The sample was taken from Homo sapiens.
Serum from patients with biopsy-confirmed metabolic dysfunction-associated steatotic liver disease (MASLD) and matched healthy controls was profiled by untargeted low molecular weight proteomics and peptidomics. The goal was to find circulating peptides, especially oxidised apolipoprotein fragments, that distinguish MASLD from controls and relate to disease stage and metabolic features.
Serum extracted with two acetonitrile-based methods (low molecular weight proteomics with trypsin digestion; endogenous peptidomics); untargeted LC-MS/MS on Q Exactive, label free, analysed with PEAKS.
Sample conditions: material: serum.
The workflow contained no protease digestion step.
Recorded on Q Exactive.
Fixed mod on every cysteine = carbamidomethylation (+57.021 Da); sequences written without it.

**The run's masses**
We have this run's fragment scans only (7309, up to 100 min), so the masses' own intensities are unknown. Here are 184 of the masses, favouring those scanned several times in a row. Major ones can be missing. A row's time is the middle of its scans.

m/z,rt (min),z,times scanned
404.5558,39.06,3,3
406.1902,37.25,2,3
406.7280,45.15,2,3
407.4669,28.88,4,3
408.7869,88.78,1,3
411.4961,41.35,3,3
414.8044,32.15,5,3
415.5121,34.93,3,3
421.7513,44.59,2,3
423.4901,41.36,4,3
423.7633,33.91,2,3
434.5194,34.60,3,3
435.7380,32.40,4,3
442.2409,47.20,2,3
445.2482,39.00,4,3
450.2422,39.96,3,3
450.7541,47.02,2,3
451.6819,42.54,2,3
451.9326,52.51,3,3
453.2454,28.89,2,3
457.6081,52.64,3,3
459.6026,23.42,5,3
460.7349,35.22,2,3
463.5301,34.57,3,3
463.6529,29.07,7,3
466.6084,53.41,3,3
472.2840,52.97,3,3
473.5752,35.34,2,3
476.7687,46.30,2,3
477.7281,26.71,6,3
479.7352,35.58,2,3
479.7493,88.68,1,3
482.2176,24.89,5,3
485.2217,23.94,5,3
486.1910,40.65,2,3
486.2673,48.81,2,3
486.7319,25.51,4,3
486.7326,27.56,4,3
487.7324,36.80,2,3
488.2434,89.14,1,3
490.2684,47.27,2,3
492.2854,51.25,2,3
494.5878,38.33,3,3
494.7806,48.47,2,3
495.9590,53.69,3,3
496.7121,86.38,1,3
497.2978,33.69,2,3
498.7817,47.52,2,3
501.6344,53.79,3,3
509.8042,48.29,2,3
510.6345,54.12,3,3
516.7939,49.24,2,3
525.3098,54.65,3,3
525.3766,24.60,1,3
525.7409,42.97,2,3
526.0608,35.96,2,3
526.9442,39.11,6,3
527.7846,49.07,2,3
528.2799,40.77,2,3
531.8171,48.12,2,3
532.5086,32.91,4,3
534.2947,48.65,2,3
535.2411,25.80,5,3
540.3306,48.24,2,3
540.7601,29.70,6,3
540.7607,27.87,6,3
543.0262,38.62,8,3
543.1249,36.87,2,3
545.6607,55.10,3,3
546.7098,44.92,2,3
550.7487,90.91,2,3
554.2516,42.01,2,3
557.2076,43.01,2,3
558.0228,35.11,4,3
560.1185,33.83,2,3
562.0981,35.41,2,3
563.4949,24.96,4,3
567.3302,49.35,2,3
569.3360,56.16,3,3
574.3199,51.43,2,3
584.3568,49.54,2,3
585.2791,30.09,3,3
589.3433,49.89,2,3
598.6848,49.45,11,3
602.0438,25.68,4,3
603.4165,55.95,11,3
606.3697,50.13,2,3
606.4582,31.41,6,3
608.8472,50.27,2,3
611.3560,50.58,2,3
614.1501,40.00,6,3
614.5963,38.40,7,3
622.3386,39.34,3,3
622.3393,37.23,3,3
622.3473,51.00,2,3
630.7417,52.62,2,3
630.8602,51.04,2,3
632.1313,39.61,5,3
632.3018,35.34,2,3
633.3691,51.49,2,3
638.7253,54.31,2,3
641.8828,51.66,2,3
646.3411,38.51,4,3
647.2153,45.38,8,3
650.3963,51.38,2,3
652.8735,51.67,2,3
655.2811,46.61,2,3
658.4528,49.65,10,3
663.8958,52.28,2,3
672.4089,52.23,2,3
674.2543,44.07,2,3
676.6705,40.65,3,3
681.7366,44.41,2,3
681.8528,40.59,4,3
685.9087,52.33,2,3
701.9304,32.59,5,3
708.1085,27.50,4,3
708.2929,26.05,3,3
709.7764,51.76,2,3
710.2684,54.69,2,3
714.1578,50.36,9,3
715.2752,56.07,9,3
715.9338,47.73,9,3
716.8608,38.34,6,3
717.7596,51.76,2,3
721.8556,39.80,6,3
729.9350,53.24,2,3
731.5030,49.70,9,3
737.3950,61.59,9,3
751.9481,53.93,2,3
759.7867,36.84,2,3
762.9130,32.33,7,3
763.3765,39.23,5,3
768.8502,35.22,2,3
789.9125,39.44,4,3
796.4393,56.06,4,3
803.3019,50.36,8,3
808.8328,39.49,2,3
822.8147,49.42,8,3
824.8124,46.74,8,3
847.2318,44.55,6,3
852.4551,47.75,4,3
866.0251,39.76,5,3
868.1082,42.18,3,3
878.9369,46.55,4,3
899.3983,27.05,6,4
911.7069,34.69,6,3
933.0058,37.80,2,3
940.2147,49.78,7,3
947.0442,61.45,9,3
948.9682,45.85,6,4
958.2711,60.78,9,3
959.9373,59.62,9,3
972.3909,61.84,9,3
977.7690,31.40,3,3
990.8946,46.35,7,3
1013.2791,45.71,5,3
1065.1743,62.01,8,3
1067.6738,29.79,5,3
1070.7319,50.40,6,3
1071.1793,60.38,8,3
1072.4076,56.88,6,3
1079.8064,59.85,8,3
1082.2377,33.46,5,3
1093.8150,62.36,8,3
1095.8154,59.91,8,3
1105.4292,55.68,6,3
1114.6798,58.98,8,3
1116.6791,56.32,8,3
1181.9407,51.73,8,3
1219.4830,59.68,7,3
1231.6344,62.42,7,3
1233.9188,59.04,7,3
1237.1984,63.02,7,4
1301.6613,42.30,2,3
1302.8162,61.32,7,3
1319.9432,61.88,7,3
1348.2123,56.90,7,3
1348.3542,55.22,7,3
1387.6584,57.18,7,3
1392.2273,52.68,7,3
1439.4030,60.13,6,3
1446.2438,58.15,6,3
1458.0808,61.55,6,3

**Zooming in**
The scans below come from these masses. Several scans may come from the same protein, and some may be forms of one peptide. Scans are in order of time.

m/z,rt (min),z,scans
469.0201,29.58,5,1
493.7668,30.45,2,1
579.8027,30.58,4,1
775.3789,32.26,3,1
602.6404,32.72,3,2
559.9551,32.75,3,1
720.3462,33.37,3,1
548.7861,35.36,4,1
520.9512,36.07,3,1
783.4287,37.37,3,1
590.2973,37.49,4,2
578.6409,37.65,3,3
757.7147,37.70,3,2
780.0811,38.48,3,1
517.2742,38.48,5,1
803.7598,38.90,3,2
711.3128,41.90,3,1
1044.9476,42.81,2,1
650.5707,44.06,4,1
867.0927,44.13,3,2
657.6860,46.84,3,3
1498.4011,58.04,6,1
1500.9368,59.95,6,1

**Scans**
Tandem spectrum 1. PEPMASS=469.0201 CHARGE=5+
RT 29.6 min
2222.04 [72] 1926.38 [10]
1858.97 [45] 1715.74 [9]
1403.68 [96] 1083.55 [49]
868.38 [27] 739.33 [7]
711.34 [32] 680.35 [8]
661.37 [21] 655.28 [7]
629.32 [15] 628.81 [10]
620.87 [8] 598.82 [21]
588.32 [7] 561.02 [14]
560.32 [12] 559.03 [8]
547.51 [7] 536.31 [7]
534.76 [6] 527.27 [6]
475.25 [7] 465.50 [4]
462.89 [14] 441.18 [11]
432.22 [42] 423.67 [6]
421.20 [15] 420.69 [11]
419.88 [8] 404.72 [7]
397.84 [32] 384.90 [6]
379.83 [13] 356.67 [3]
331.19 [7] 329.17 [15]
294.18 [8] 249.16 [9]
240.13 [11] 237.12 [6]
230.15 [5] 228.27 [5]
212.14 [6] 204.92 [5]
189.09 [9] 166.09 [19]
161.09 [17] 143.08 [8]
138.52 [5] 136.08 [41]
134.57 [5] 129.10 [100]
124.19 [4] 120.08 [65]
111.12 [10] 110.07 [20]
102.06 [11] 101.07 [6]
Peptide call: TSSDHTDHTYLSSTFTKGERA (very likely, 90%)
Protein: Protein HEG homolog 1 (HEG1, Q9ULI3)
Assignments: 102.06: E immonium, 110.07: H immonium, 120.08: F immonium, 136.08: Y immonium, 161.09: a(2), 189.09: b(2), 331.19: y(6)^2+, 404.72: y(7)^2+, 432.22: y(4), 441.18: b(8)^2+, 560.32: y(5), 598.82: y(11)^2+, 661.37: y(6), 680.35: y(12)^2+, 1083.55: y(10), 2222.04: y(20)-H2O

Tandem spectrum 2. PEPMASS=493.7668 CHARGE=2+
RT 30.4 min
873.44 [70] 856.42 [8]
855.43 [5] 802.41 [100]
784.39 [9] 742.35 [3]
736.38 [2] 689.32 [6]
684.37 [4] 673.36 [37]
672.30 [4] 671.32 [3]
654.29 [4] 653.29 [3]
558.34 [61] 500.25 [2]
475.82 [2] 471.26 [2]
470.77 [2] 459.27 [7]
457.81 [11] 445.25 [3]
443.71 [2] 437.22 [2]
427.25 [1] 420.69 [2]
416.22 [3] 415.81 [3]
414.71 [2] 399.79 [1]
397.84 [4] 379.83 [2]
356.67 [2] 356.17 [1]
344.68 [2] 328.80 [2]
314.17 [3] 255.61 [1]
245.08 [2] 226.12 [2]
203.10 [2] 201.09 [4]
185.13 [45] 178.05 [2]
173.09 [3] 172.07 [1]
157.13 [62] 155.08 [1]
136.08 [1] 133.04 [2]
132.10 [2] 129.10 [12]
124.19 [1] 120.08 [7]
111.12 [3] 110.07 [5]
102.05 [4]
Peptide call: LAEDVRGNL (near certain, 98%)
Protein: Apolipoprotein A-IV (APOA4, P06727)
Assignments: 102.05: E immonium, 132.10: y(1), 157.13: a(2), 172.07: int(GN), 173.09: int(AE-CO), 185.13: b(2), 201.09: int(AE), 245.08: int(ED), 314.17: b(3), 459.27: y(4), 558.34: y(5), 673.36: y(6), 684.37: b(6), 784.39: y(7)-H2O, 802.41: y(7), 855.43: b(8), 856.42: y(8)-NH3, 873.44: y(8)

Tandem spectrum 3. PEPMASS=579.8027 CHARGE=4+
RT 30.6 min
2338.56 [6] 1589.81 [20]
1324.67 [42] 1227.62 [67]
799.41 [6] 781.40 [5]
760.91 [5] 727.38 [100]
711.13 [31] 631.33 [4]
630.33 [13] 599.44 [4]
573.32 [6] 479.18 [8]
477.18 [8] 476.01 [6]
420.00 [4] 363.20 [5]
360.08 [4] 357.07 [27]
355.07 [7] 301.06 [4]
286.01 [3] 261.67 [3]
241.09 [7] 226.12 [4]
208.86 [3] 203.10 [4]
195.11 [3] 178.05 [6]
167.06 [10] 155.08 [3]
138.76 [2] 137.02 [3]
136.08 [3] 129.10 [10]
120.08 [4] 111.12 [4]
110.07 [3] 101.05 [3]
Peptide call: KVNPFRPGDSEPPPAPGAQRAQ (toss-up, 60%)
Protein: Zyxin (ZYX, Q15942), if the peptide is right
Assignments: 120.08: F immonium, 155.08: int(PG), 195.11: int(PP), 226.12: int(APG), 363.20: b(6)-NH3^2+, 573.32: y(5), 630.33: y(6), 727.38: y(7), 781.40: y(8)-NH3, 1227.62: b(11), 1324.67: b(12), 1589.81: b(15)

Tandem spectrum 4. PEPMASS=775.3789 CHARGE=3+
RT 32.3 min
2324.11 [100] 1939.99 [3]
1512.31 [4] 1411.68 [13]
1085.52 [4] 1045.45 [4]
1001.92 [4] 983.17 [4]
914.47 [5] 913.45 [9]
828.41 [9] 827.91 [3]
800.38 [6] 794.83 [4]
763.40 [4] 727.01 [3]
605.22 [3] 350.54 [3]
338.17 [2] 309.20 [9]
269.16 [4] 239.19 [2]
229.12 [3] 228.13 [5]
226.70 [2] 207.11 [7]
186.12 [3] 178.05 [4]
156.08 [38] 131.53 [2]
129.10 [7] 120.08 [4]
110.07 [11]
Peptide call: GAVEGKEELPDENKSLEETLH (very likely, 90%)
Protein: Caveolae-associated protein 2 (CAVIN2, O95810)
Assignments: 110.07: H immonium, 156.08: y(1), 228.13: b(3), 269.16: y(2), 800.38: b(8), 828.41: y(7), 1411.68: y(12)

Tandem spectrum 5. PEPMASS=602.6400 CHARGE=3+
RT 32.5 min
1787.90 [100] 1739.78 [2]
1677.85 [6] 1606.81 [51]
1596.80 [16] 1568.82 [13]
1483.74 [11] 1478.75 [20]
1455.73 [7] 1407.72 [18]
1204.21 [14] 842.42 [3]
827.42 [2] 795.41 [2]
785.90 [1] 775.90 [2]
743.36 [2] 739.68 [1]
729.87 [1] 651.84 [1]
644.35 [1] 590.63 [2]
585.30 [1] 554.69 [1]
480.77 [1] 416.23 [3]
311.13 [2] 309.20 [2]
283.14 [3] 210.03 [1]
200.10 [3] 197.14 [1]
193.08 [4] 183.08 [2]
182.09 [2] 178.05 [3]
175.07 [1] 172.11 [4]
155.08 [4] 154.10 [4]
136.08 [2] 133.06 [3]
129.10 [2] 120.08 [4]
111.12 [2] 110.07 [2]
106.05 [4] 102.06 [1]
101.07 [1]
Peptide call: QAGAAGSRMNFRPGVLSS (very likely, 90%)
Protein: Inter-alpha-trypsin inhibitor heavy chain H4 (ITIH4, Q14624)
Assignments: 101.07: a(1), 106.05: y(1), 120.08: F immonium, 155.08: int(PG), 172.11: a(2), 175.07: y(2)-H2O, 182.09: b(2)-H2O, 183.08: b(2)-NH3, 193.08: y(2), 200.10: b(2), 311.13: b(4)-NH3, 842.42: b(17)-NH3^2+, 1407.72: y(13), 1478.75: y(14), 1483.74: b(15)-NH3, 1596.80: b(16)-NH3, 1606.81: y(16), 1677.85: y(17)

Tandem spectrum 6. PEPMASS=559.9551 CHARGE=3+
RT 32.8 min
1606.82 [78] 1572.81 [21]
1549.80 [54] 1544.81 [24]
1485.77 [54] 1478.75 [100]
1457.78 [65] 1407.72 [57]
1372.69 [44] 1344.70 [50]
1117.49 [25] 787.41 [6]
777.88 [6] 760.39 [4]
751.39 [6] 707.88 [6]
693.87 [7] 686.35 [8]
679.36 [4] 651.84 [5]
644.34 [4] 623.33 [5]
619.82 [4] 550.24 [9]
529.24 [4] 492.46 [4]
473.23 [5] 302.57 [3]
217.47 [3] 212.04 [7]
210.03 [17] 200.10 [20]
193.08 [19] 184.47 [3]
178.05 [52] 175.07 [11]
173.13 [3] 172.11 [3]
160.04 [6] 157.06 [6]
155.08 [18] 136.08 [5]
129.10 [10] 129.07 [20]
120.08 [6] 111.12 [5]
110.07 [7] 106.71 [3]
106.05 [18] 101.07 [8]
Against scan 5, this peptide measures about 128.05 Da lighter. Shared peaks include that scan's y(1), y(2), y(13), y(14) and y(16). Shifted by that mass: that scan's y(17) to 1549.80 (y(15) here).
Peptide call: AGAAGSRMNFRPGVLSS (very likely, 90%)
Protein: Inter-alpha-trypsin inhibitor heavy chain H4 (ITIH4, Q14624)
Assignments: 101.07: a(2), 106.05: y(1), 120.08: F immonium, 129.07: b(2), 155.08: int(PG), 172.11: a(3), 175.07: y(2)-H2O, 193.08: y(2), 200.10: b(3), 473.23: b(10)-H2O^2+, 623.33: y(11)-H2O^2+, 1344.70: a(14), 1372.69: b(14), 1407.72: y(13), 1457.78: a(15), 1478.75: y(14), 1485.77: b(15), 1544.81: a(16), 1549.80: y(15), 1572.81: b(16), 1606.82: y(16)

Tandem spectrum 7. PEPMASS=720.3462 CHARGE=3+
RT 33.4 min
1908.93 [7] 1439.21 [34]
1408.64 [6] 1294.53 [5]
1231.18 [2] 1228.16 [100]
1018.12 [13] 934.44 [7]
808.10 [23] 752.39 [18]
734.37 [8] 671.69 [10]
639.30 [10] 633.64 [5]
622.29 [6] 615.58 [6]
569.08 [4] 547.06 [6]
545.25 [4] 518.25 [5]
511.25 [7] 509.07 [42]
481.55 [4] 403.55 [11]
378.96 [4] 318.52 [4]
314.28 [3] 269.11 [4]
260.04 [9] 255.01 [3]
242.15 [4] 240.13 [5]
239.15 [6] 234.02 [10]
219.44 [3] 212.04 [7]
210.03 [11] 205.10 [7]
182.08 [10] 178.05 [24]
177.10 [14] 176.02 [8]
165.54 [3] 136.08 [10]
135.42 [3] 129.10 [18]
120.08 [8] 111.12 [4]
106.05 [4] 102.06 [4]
Peptide call: GFSAKEAQDTSDGIIQKNSY (very likely, 90%)
Protein: Cyclic AMP-dependent transcription factor ATF-6 alpha (ATF6, P18850)
Assignments: 102.06: E immonium, 120.08: F immonium, 136.08: Y immonium, 177.10: a(2), 182.08: y(1), 205.10: b(2), 269.11: y(2), 511.25: y(4), 518.25: b(10)^2+, 622.29: y(5)-NH3, 639.30: y(5), 752.39: y(6), 934.44: b(9), 1294.53: b(13)

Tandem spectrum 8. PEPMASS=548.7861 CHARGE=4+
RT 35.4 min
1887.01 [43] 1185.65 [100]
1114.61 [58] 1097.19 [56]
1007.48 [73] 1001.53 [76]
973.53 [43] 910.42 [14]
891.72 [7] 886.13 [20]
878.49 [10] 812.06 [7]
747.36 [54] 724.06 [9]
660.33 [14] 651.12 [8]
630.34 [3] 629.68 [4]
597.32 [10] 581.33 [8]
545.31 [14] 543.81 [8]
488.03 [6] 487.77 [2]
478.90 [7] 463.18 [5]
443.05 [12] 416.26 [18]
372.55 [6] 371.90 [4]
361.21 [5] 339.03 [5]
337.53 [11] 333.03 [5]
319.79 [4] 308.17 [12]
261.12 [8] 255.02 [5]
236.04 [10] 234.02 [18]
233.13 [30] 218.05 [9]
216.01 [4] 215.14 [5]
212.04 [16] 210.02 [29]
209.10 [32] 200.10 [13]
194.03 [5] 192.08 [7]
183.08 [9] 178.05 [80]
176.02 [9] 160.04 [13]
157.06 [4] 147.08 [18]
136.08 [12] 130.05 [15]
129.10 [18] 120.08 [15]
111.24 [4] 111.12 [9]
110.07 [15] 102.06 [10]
Peptide call: AHVDALRTHLAPYSDELRQ (near certain, 99%)
Protein: Apolipoprotein A-I (APOA1, P02647)
Assignments: 102.06: E immonium, 110.07: H immonium, 130.05: y(1)-NH3, 136.08: Y immonium, 147.08: y(1), 209.10: b(2), 233.13: int(PY-CO), 261.12: int(PY), 308.17: b(3), 416.26: y(3), 463.18: int(PYSD), 545.31: y(4), 660.33: y(5), 747.36: y(6), 910.42: y(7), 973.53: a(9), 1001.53: b(9), 1007.48: y(8), 1114.61: b(10), 1185.65: b(11)

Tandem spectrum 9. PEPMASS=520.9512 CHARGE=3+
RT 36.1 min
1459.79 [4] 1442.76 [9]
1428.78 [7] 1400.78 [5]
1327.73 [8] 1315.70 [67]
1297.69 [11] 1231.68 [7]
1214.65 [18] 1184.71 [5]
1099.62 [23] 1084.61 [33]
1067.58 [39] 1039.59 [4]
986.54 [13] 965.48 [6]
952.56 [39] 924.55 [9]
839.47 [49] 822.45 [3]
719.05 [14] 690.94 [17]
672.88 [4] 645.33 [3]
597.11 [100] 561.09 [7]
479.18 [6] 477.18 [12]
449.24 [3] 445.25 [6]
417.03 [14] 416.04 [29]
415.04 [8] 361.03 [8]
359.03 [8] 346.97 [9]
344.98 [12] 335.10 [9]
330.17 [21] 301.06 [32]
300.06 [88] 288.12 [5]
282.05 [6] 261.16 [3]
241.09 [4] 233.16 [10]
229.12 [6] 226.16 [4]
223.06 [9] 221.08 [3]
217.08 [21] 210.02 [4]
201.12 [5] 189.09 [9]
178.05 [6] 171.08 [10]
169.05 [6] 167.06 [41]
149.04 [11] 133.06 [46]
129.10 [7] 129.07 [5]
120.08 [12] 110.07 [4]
Peptide call: TDLFPKTRIQDLN (near certain, 99%)
Protein: Serglycin (SRGN, P10124)
Assignments: 120.08: F immonium, 133.06: y(1), 189.09: a(2), 217.08: b(2), 229.12: y(2)-NH3, 330.17: b(3), 672.88: y(11)^2+, 1067.58: y(9)-NH3, 1084.61: y(9), 1214.65: y(10)-NH3, 1231.68: y(10), 1297.69: b(11)-H2O, 1315.70: b(11), 1327.73: y(11)-NH3, 1400.78: a(12), 1428.78: b(12), 1442.76: y(12)-NH3, 1459.79: y(12)

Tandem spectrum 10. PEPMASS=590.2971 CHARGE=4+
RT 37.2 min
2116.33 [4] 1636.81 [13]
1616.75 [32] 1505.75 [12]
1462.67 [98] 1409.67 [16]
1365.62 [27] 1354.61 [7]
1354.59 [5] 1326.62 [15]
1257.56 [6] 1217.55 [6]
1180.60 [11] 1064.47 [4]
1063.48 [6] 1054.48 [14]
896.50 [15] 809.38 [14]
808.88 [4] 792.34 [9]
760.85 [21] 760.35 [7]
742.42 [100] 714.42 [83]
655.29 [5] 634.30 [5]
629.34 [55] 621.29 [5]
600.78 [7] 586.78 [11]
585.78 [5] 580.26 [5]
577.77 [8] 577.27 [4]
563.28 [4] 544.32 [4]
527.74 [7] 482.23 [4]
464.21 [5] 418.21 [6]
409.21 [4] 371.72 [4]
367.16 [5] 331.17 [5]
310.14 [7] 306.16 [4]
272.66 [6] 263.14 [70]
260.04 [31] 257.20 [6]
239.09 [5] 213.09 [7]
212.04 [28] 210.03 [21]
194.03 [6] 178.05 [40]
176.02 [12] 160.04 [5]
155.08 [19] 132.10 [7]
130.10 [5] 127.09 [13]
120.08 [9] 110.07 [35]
Peptide call: SSRQLGLPGPPDVPDHAAYHPF (very likely, 90%)
Protein: Inter-alpha-trypsin inhibitor heavy chain H4 (ITIH4, Q14624)
Assignments: 110.07: H immonium, 120.08: F immonium, 127.09: int(PG-CO), 155.08: int(PG), 213.09: int(PD), 263.14: y(2), 306.16: b(6)-H2O^2+, 310.14: int(PPD), 331.17: b(3), 367.16: int(GPPD), 371.72: b(7)^2+, 409.21: int(PPDV), 464.21: int(PGPPD), 527.74: y(9)^2+, 563.28: int(PGPPDV), 577.27: y(10)^2+, 621.29: int(PPDVPD), 629.34: b(6), 634.30: y(5), 655.29: int(PDHAAY), 714.42: a(7), 742.42: b(7), 760.35: y(14)^2+, 808.88: y(15)^2+, 896.50: b(9), 1054.48: y(9), 1365.62: y(12), 1462.67: y(13), 1616.75: y(15), 1636.81: b(16)-NH3

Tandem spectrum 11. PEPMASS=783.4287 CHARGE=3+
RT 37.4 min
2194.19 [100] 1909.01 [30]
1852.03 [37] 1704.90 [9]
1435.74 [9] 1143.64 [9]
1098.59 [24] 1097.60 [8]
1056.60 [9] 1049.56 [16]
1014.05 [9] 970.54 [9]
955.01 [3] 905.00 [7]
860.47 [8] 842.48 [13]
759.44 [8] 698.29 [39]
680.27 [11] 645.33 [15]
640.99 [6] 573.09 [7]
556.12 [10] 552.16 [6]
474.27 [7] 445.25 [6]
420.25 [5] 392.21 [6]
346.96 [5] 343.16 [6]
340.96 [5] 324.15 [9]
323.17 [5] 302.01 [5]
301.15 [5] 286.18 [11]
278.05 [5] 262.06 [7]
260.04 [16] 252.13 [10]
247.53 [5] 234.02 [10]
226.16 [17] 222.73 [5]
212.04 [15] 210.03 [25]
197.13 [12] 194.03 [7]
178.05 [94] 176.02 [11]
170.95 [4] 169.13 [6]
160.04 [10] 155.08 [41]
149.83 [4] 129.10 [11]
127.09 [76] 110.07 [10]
Peptide call: GPPASSPAPAPKFSPVTPKFTPVA (very likely, 90%)
Protein: Zyxin (ZYX, Q15942)
Assignments: 127.09: a(2), 155.08: b(2), 252.13: b(3), 286.18: y(3), 323.17: b(4), 474.27: int(TPKF), 759.44: y(7), 842.48: y(16)^2+, 1056.60: y(10), 1097.60: y(22)^2+, 1143.64: y(11), 1852.03: y(18), 2194.19: y(22)

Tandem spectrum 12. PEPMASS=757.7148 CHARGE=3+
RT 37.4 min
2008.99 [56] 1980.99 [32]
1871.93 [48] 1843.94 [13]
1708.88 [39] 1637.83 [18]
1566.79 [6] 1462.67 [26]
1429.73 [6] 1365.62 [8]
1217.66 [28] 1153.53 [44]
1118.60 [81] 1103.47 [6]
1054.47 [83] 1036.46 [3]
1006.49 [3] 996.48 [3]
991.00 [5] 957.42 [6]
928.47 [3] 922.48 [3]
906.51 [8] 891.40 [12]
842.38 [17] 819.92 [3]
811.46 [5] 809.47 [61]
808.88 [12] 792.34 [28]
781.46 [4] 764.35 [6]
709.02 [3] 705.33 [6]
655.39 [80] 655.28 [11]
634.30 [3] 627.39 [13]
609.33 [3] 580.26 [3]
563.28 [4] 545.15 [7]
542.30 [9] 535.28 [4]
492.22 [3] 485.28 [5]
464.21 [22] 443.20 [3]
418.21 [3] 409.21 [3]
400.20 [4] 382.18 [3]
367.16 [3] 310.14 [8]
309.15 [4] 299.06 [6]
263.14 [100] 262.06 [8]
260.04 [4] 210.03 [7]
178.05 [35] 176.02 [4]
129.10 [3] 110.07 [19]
Relative to scan 10, the neutral mass is about 87.04 Da lighter. The peaks in common include scan 10's y(2), y(5), y(9), y(12), y(13) and y(15)^2+. Shifted by that mass: scan 10's b(6) to 542.30 (b(5) here), b(7) to 655.39 (b(6) here), b(9) to 809.47 (b(8) here).
Peptide call: SRQLGLPGPPDVPDHAAYHPF (near certain, 99%)
Protein: Inter-alpha-trypsin inhibitor heavy chain H4 (ITIH4, Q14624)
Assignments: 110.07: H immonium, 263.14: y(2), 310.14: int(PPD), 367.16: int(GPPD), 382.18: y(3)-H2O, 400.20: y(3), 409.21: int(PPDV), 443.20: int(HAAY), 464.21: int(PGPPD), 485.28: b(4), 492.22: int(PDHAA), 542.30: b(5), 609.33: b(12)^2+, 627.39: a(6), 634.30: y(5), 655.28: int(PDHAAY), 655.39: b(6), 705.33: y(6), 781.46: a(8), 808.88: y(15)^2+, 809.47: b(8), 842.38: y(7), 906.51: b(9), 957.42: y(8), 996.48: b(19)-NH3^2+, 1036.46: y(9)-H2O, 1054.47: y(9), 1118.60: b(11), 1153.53: y(10), 1217.66: b(12), 1365.62: y(12), 1429.73: b(14), 1462.67: y(13), 1566.79: b(15), 1637.83: b(16), 1708.88: b(17), 1843.94: a(18), 1871.93: b(18), 1980.99: a(19), 2008.99: b(19)

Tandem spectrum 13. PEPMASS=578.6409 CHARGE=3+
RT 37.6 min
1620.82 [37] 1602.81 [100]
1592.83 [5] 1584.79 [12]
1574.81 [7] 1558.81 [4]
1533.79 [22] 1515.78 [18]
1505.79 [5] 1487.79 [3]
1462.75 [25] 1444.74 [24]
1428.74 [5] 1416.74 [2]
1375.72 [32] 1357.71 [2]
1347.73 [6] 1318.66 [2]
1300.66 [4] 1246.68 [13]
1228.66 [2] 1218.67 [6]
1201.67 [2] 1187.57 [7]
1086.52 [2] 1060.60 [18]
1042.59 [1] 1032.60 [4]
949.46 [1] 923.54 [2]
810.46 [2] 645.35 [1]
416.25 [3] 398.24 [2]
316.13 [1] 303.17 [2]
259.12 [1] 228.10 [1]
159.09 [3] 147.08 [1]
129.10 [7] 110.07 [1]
Peptide call: unknown

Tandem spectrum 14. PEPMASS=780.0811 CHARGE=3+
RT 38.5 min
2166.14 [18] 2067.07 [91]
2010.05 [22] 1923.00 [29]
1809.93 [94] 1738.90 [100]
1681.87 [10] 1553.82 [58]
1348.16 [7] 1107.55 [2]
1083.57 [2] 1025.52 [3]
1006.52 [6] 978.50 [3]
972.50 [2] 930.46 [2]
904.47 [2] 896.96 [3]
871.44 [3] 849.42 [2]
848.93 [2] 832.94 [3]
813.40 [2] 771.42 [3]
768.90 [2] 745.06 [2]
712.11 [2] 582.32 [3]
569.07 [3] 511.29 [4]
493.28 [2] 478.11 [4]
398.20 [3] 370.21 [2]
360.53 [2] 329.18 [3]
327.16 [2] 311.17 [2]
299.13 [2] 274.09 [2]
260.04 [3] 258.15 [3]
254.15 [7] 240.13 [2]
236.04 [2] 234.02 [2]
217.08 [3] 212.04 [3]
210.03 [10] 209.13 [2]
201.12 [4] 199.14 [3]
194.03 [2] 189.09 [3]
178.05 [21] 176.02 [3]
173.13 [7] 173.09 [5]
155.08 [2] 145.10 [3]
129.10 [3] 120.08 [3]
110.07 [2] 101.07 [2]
Peptide call: ATVGSLAGQPLQERAQAWGERL (very likely, 90%)
Protein: Apolipoprotein E (APOE, P02649)
Assignments: 101.07: Q immonium, 145.10: a(2), 155.08: b(2)-H2O, 173.09: b(2), 173.13: int(TV-CO), 201.12: int(TV), 209.13: y(3)^2+, 240.13: int(TVG-H2O), 254.15: b(3)-H2O, 258.15: int(TVG), 311.17: b(4)-H2O, 329.18: b(4), 370.21: int(LAGQ), 398.20: b(5)-H2O, 511.29: b(6)-H2O, 582.32: b(7)-H2O, 768.90: y(13)-NH3^2+, 896.96: y(16)-NH3^2+, 1025.52: y(19)-NH3^2+, 1083.57: y(20)^2+, 1553.82: y(13), 1681.87: y(14), 1738.90: y(15), 1809.93: y(16), 1923.00: y(17), 2010.05: y(18), 2067.07: y(19), 2166.14: y(20)

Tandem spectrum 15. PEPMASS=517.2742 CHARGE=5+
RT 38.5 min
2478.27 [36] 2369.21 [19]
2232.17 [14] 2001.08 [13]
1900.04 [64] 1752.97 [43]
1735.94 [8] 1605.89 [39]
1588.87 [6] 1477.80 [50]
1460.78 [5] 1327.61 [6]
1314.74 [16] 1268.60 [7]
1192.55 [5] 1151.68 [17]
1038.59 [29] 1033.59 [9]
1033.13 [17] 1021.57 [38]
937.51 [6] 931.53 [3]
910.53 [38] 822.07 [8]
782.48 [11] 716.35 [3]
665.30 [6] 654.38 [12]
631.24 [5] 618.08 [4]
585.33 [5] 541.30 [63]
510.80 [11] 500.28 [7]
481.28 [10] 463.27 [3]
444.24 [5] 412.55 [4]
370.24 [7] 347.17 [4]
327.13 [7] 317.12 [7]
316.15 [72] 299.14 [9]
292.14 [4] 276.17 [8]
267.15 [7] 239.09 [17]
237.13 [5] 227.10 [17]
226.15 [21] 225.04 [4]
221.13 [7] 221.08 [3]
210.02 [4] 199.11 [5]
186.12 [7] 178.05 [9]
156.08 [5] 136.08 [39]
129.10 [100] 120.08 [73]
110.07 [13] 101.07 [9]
Peptide call: NVHSGSTFFKYYLQGAKIPKPEA (near certain, 99%)
Protein: Inter-alpha-trypsin inhibitor heavy chain H4 (ITIH4, Q14624)
Assignments: 101.07: Q immonium, 110.07: H immonium, 120.08: F immonium, 136.08: Y immonium, 186.12: a(2), 199.11: int(PE-CO), 226.15: int(PK), 227.10: int(PE), 237.13: int(VH), 276.17: int(FK), 299.14: int(YY-CO), 316.15: y(3), 327.13: int(YY), 370.24: int(GAKI), 444.24: y(4), 510.80: y(10)-H2O^2+, 541.30: y(5), 654.38: y(6), 665.30: b(7)-H2O, 782.48: y(7), 910.53: y(9), 1021.57: y(10)-NH3, 1038.59: y(10), 1151.68: y(11), 1268.60: b(11), 1314.74: y(12), 1460.78: y(13)-NH3, 1477.80: y(13), 1588.87: y(14)-NH3, 1605.89: y(14), 1735.94: y(15)-NH3, 1752.97: y(15), 1900.04: y(16), 2001.08: y(17), 2232.17: y(20), 2369.21: y(21)

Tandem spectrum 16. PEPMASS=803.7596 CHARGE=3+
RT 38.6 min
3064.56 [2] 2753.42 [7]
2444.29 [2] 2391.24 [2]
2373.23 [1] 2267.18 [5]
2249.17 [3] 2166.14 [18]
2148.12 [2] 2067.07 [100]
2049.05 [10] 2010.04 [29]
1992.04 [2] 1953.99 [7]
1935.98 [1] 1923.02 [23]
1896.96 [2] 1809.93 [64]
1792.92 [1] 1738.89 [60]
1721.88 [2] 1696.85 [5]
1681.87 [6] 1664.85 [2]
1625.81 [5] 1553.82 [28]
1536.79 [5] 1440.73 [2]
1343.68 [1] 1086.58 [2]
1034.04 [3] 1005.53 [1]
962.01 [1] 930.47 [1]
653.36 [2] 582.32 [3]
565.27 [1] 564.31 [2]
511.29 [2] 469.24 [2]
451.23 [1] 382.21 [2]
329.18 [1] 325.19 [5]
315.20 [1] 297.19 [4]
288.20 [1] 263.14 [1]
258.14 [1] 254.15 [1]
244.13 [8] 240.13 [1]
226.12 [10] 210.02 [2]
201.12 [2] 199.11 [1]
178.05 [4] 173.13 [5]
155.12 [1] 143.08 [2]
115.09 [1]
Compared with scan 14, this peptide measures about 71.04 Da heavier. The peaks in common include scan 14's y(13), y(14), y(15), y(16), y(17), y(18), y(19) and y(20). Moved by the same mass: scan 14's b(2) to 244.13 (b(3) here).
Peptide call: AATVGSLAGQPLQERAQAWGERL (near certain, 99%)
Protein: Apolipoprotein E (APOE, P02649)
Assignments: 115.09: a(2), 143.08: b(2), 173.13: int(TV-CO), 201.12: int(TV), 226.12: b(3)-H2O, 240.13: int(TVG-H2O), 244.13: b(3), 258.14: int(TVG), 288.20: y(2), 325.19: b(4)-H2O, 329.18: int(ATVG), 382.21: b(5)-H2O, 469.24: b(6)-H2O, 582.32: b(7)-H2O, 653.36: b(8)-H2O, 930.47: y(8), 962.01: y(17)^2+, 1005.53: y(18)^2+, 1034.04: y(19)^2+, 1086.58: y(9), 1343.68: y(11), 1536.79: y(13)-NH3, 1553.82: y(13), 1664.85: y(14)-NH3, 1681.87: y(14), 1721.88: y(15)-NH3, 1738.89: y(15), 1792.92: y(16)-NH3, 1809.93: y(16), 1923.02: y(17), 1992.04: y(18)-H2O, 2010.04: y(18), 2049.05: y(19)-H2O, 2067.07: y(19), 2148.12: y(20)-H2O, 2166.14: y(20), 2249.17: y(21)-H2O, 2267.18: y(21)

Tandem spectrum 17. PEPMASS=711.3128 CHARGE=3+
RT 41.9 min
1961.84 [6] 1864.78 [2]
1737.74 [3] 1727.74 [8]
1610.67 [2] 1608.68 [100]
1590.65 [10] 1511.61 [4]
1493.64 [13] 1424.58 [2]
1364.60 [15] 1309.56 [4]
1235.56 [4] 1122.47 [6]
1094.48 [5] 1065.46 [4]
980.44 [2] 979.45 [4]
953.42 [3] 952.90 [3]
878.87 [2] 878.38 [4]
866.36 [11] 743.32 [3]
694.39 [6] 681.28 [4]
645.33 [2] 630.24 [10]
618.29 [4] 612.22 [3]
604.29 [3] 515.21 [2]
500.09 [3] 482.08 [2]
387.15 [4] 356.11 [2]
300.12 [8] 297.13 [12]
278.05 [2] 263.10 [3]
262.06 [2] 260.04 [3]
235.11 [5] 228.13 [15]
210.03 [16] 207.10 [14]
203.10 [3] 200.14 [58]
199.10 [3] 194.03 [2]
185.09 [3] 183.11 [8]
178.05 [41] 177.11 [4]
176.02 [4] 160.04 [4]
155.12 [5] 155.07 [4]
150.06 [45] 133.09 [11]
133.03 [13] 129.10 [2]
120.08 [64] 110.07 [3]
Peptide call: NLPSDSQDLGQHGLEEDFM (toss-up, 60%)
Protein: Serglycin (SRGN, P10124), if the peptide is right
Assignments: 110.07: H immonium, 120.08: F immonium, 150.06: y(1), 200.14: a(2), 228.13: b(2), 297.13: y(2), 300.12: int(PSD), 387.15: int(PSDS), 515.21: int(PSDSQ), 630.24: int(PSDSQD), 952.90: y(17)^2+, 953.42: b(9)-NH3

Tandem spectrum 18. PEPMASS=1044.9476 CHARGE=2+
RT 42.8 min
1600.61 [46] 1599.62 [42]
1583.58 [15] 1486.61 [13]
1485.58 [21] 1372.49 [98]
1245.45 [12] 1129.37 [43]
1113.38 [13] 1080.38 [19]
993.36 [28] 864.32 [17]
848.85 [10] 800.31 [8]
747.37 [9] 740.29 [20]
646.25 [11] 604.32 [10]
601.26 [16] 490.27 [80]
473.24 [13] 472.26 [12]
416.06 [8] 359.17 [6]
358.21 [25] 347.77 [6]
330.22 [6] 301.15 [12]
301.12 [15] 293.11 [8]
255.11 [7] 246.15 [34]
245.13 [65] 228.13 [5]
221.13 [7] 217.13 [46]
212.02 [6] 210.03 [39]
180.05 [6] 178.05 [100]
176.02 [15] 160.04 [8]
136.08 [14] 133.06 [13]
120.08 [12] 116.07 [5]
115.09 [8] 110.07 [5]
Peptide call: YESHESMESYELNPFIN (near certain, 99%)
Protein: Matrix Gla protein (MGP, P08493)
Assignments: 110.07: H immonium, 120.08: F immonium, 133.06: y(1), 136.08: Y immonium, 217.13: int(PF-CO), 228.13: y(2)-H2O, 245.13: int(PF), 246.15: y(2), 293.11: b(2), 358.21: int(PFI), 359.17: int(NPF), 472.26: y(4)-H2O, 473.24: y(4)-NH3, 490.27: y(4), 604.32: y(5), 646.25: b(5), 800.31: b(13)^2+, 848.85: b(14)^2+, 864.32: b(7), 993.36: b(8), 1080.38: b(9), 1372.49: b(11), 1485.58: b(12), 1599.62: b(13), 1600.61: b(13) iso1

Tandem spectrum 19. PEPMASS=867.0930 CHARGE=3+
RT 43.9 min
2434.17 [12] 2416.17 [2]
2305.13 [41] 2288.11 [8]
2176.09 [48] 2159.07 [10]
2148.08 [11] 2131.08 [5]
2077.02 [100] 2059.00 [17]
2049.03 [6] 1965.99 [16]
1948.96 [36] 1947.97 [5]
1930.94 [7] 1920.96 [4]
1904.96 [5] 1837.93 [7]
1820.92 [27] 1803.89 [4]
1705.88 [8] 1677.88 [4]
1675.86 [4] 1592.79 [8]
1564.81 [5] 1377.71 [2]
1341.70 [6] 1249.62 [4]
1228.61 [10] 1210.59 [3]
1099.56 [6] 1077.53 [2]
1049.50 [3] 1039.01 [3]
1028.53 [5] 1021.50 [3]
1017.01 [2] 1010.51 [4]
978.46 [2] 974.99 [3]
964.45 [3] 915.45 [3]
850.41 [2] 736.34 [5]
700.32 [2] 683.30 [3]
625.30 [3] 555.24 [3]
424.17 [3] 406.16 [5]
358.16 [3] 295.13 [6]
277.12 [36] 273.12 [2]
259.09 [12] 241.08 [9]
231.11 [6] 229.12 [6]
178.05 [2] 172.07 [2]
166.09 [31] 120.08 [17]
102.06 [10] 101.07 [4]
Peptide call: GNTEGLQKSLAELGGHLDQQVEEF (near certain, 99%)
Protein: Apolipoprotein A-IV (APOA4, P06727)
Assignments: 102.06: E immonium, 120.08: F immonium, 166.09: y(1), 172.07: b(2), 229.12: int(LD), 241.08: int(EE-H2O), 259.09: int(EE), 273.12: b(3), 277.12: y(2)-H2O, 295.13: y(2), 358.16: int(VEE), 406.16: y(3)-H2O, 424.17: y(3), 555.24: b(6)-NH3, 683.30: b(7)-NH3, 700.32: b(7), 915.45: b(9), 974.99: b(19)^2+, 1010.51: b(10)-H2O, 1028.53: b(10), 1039.01: b(20)^2+, 1099.56: b(11), 1228.61: b(12), 1341.70: b(13), 1592.79: b(16), 1677.88: a(17), 1705.88: b(17), 1803.89: b(18)-NH3, 1820.92: b(18), 1920.96: a(19), 1930.94: b(19)-H2O, 1948.96: b(19), 2049.03: a(20), 2059.00: b(20)-H2O, 2077.02: b(20), 2148.08: a(21), 2159.07: b(21)-NH3, 2176.09: b(21), 2288.11: b(22)-NH3, 2305.13: b(22), 2416.17: b(23)-H2O, 2434.17: b(23)

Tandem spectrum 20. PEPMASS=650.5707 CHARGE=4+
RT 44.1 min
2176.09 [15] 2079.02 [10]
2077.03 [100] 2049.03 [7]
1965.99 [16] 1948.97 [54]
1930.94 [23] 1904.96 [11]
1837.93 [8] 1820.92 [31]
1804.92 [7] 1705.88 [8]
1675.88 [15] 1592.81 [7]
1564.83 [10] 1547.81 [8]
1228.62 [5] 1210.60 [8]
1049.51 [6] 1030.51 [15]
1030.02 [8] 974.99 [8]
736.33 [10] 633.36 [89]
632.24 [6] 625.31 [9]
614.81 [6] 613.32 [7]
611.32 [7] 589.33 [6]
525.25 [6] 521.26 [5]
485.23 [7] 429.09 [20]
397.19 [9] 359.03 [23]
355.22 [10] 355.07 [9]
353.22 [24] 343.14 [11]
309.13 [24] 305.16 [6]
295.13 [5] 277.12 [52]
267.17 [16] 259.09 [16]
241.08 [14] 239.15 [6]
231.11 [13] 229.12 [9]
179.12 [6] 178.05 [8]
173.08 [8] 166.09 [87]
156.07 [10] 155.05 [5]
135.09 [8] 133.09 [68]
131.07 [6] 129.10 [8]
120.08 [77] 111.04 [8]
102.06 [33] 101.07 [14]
Same neutral mass as scan 19, at another charge and at about the same time. Recurring here: that scan's b(17), b(18), b(19), b(19)^2+, b(20), b(21), y(1) and y(2).
Peptide call: GNTEGLQKSLAELGGHLDQQVEEF (very likely, 90%)
Protein: Apolipoprotein A-IV (APOA4, P06727)
Assignments: 101.07: Q immonium, 102.06: E immonium, 120.08: F immonium, 155.05: b(2)-NH3, 166.09: y(1), 229.12: int(LD), 241.08: int(EE-H2O), 259.09: int(EE), 277.12: y(2)-H2O, 295.13: y(2), 485.23: int(LDQQ), 614.81: b(12)^2+, 974.99: b(19)^2+, 1030.02: b(20)-H2O^2+, 1030.51: b(20)-NH3^2+, 1210.60: b(12)-H2O, 1228.62: b(12), 1592.81: b(16), 1705.88: b(17), 1820.92: b(18), 1948.97: b(19), 2049.03: a(20), 2077.03: b(20), 2176.09: b(21)

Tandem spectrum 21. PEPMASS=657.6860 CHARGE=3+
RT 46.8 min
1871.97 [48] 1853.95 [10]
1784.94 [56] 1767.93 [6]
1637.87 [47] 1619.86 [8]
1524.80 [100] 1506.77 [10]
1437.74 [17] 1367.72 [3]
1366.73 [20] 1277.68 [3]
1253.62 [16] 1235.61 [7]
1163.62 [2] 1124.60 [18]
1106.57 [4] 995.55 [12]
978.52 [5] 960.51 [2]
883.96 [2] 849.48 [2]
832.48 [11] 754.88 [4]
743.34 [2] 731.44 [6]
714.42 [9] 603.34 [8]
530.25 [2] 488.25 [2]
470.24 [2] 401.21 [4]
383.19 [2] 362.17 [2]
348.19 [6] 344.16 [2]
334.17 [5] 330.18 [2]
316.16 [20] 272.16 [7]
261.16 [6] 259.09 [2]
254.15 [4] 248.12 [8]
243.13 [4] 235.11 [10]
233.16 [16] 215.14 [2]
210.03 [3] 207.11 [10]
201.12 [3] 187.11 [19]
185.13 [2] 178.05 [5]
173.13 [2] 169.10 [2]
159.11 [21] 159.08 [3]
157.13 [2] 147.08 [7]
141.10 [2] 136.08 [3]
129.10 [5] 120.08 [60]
Peptide call: VSFLSALEEYTKKLNTQ (near certain, 99%)
Protein: Apolipoprotein A-I (APOA1, P02647)
Assignments: 120.08: F immonium, 136.08: Y immonium, 147.08: y(1), 157.13: int(AL-CO), 159.08: int(SA), 159.11: a(2), 169.10: b(2)-H2O, 173.13: int(LS-CO), 185.13: int(AL), 187.11: b(2), 201.12: int(LS), 207.11: int(SF-CO), 215.14: int(LE-CO), 233.16: int(FL-CO), 235.11: int(SF), 243.13: int(LE), 248.12: y(2), 254.15: int(LSA-H2O), 259.09: int(EE), 261.16: int(FL), 272.16: int(LSA), 316.16: b(3)-H2O, 330.18: int(SFL-H2O), 334.17: b(3), 344.16: y(3)-H2O, 348.19: int(SFL), 362.17: y(3), 603.34: y(5), 731.44: y(6), 832.48: y(7), 978.52: y(8)-NH3, 995.55: y(8), 1106.57: y(9)-H2O, 1124.60: y(9), 1235.61: y(10)-H2O, 1253.62: y(10), 1506.77: y(13)-H2O, 1524.80: y(13), 1619.86: y(14)-H2O, 1637.87: y(14), 1767.93: y(15)-NH3, 1784.94: y(15), 1853.95: y(16)-H2O, 1871.97: y(16)

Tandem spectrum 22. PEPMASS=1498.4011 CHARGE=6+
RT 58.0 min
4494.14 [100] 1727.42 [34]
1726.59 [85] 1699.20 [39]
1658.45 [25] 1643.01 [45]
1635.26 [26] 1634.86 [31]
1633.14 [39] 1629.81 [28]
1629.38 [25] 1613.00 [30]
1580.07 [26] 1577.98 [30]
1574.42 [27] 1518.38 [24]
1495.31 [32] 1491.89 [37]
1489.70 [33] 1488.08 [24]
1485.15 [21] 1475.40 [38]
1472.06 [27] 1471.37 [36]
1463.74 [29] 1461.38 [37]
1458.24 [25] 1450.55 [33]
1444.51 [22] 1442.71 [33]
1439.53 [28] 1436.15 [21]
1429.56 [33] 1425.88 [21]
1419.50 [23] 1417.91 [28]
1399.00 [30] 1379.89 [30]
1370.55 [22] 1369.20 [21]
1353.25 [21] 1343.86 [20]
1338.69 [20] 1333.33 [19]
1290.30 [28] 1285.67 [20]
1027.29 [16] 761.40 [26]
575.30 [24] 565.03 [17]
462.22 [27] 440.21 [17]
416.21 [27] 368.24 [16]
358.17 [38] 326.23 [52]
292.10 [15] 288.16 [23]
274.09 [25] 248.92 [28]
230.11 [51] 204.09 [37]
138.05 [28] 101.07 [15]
Peptide call: no confident match

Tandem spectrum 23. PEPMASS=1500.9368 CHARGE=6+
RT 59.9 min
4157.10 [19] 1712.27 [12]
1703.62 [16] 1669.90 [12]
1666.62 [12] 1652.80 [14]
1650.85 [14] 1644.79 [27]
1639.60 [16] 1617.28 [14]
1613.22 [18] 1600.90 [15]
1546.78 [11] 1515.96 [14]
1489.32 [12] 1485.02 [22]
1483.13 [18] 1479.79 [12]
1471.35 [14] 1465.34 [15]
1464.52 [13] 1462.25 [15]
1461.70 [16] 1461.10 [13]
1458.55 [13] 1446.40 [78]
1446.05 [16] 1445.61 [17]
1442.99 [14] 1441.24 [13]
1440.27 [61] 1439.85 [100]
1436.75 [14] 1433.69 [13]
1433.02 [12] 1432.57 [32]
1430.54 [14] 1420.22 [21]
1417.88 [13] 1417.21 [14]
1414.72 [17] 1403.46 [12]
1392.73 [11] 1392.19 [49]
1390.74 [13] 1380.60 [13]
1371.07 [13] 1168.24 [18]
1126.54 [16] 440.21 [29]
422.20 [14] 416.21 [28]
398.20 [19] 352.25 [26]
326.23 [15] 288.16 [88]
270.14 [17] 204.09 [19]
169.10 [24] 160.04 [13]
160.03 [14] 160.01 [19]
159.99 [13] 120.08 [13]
Peptide call: unassigned

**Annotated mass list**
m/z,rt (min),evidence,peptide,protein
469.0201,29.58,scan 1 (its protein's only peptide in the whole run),TSSDHTDHTYLSSTFTKGERA,HEG1 (rests on one peptide)
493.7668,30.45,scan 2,LAEDVRGNL,APOA4
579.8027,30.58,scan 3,KVNPFRPGDSEPPPAPGAQRAQ (uncertain),"ZYX, if the peptide is right"
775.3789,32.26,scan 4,GAVEGKEELPDENKSLEETLH,CAVIN2
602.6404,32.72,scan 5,QAGAAGSRMNFRPGVLSS,ITIH4
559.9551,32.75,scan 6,AGAAGSRMNFRPGVLSS,ITIH4
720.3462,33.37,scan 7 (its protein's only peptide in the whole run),GFSAKEAQDTSDGIIQKNSY,ATF6 (rests on one peptide)
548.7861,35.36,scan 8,AHVDALRTHLAPYSDELRQ,APOA1
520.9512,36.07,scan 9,TDLFPKTRIQDLN,SRGN
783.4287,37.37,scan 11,GPPASSPAPAPKFSPVTPKFTPVA,ZYX
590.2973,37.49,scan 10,SSRQLGLPGPPDVPDHAAYHPF,ITIH4
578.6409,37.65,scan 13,unassigned,-
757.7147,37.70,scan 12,SRQLGLPGPPDVPDHAAYHPF,ITIH4
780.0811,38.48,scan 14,ATVGSLAGQPLQERAQAWGERL,APOE
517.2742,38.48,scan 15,NVHSGSTFFKYYLQGAKIPKPEA,ITIH4
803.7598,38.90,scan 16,AATVGSLAGQPLQERAQAWGERL,APOE
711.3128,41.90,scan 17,NLPSDSQDLGQHGLEEDFM (uncertain),"SRGN, if the peptide is right"
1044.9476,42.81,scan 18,YESHESMESYELNPFIN,MGP
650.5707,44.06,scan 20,GNTEGLQKSLAELGGHLDQQVEEF,APOA4
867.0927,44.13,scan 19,GNTEGLQKSLAELGGHLDQQVEEF,APOA4
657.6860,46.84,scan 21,VSFLSALEEYTKKLNTQ,APOA1
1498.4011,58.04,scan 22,unassigned,-
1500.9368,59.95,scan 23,unassigned,-

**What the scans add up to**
- Scans 2, 19 and 20: 2 peptides of Apolipoprotein A-IV (APOA4, P06727). These scans cover residues 270-278 and 280-303 of its 396 residues.
- Scans 5, 6, 10, 12 and 15: 5 peptides of Inter-alpha-trypsin inhibitor heavy chain H4 (ITIH4, Q14624). These scans cover residues 617-639 and 650-687 of its 930 residues.
- Scans 8 and 21: 2 peptides of Apolipoprotein A-I (APOA1, P02647). These scans cover residues 178-196 and 251-267 of its 267 residues.
- Scans 14 and 16: 2 peptides of Apolipoprotein E (APOE, P02649). These scans cover residues 210-232 of its 317 residues.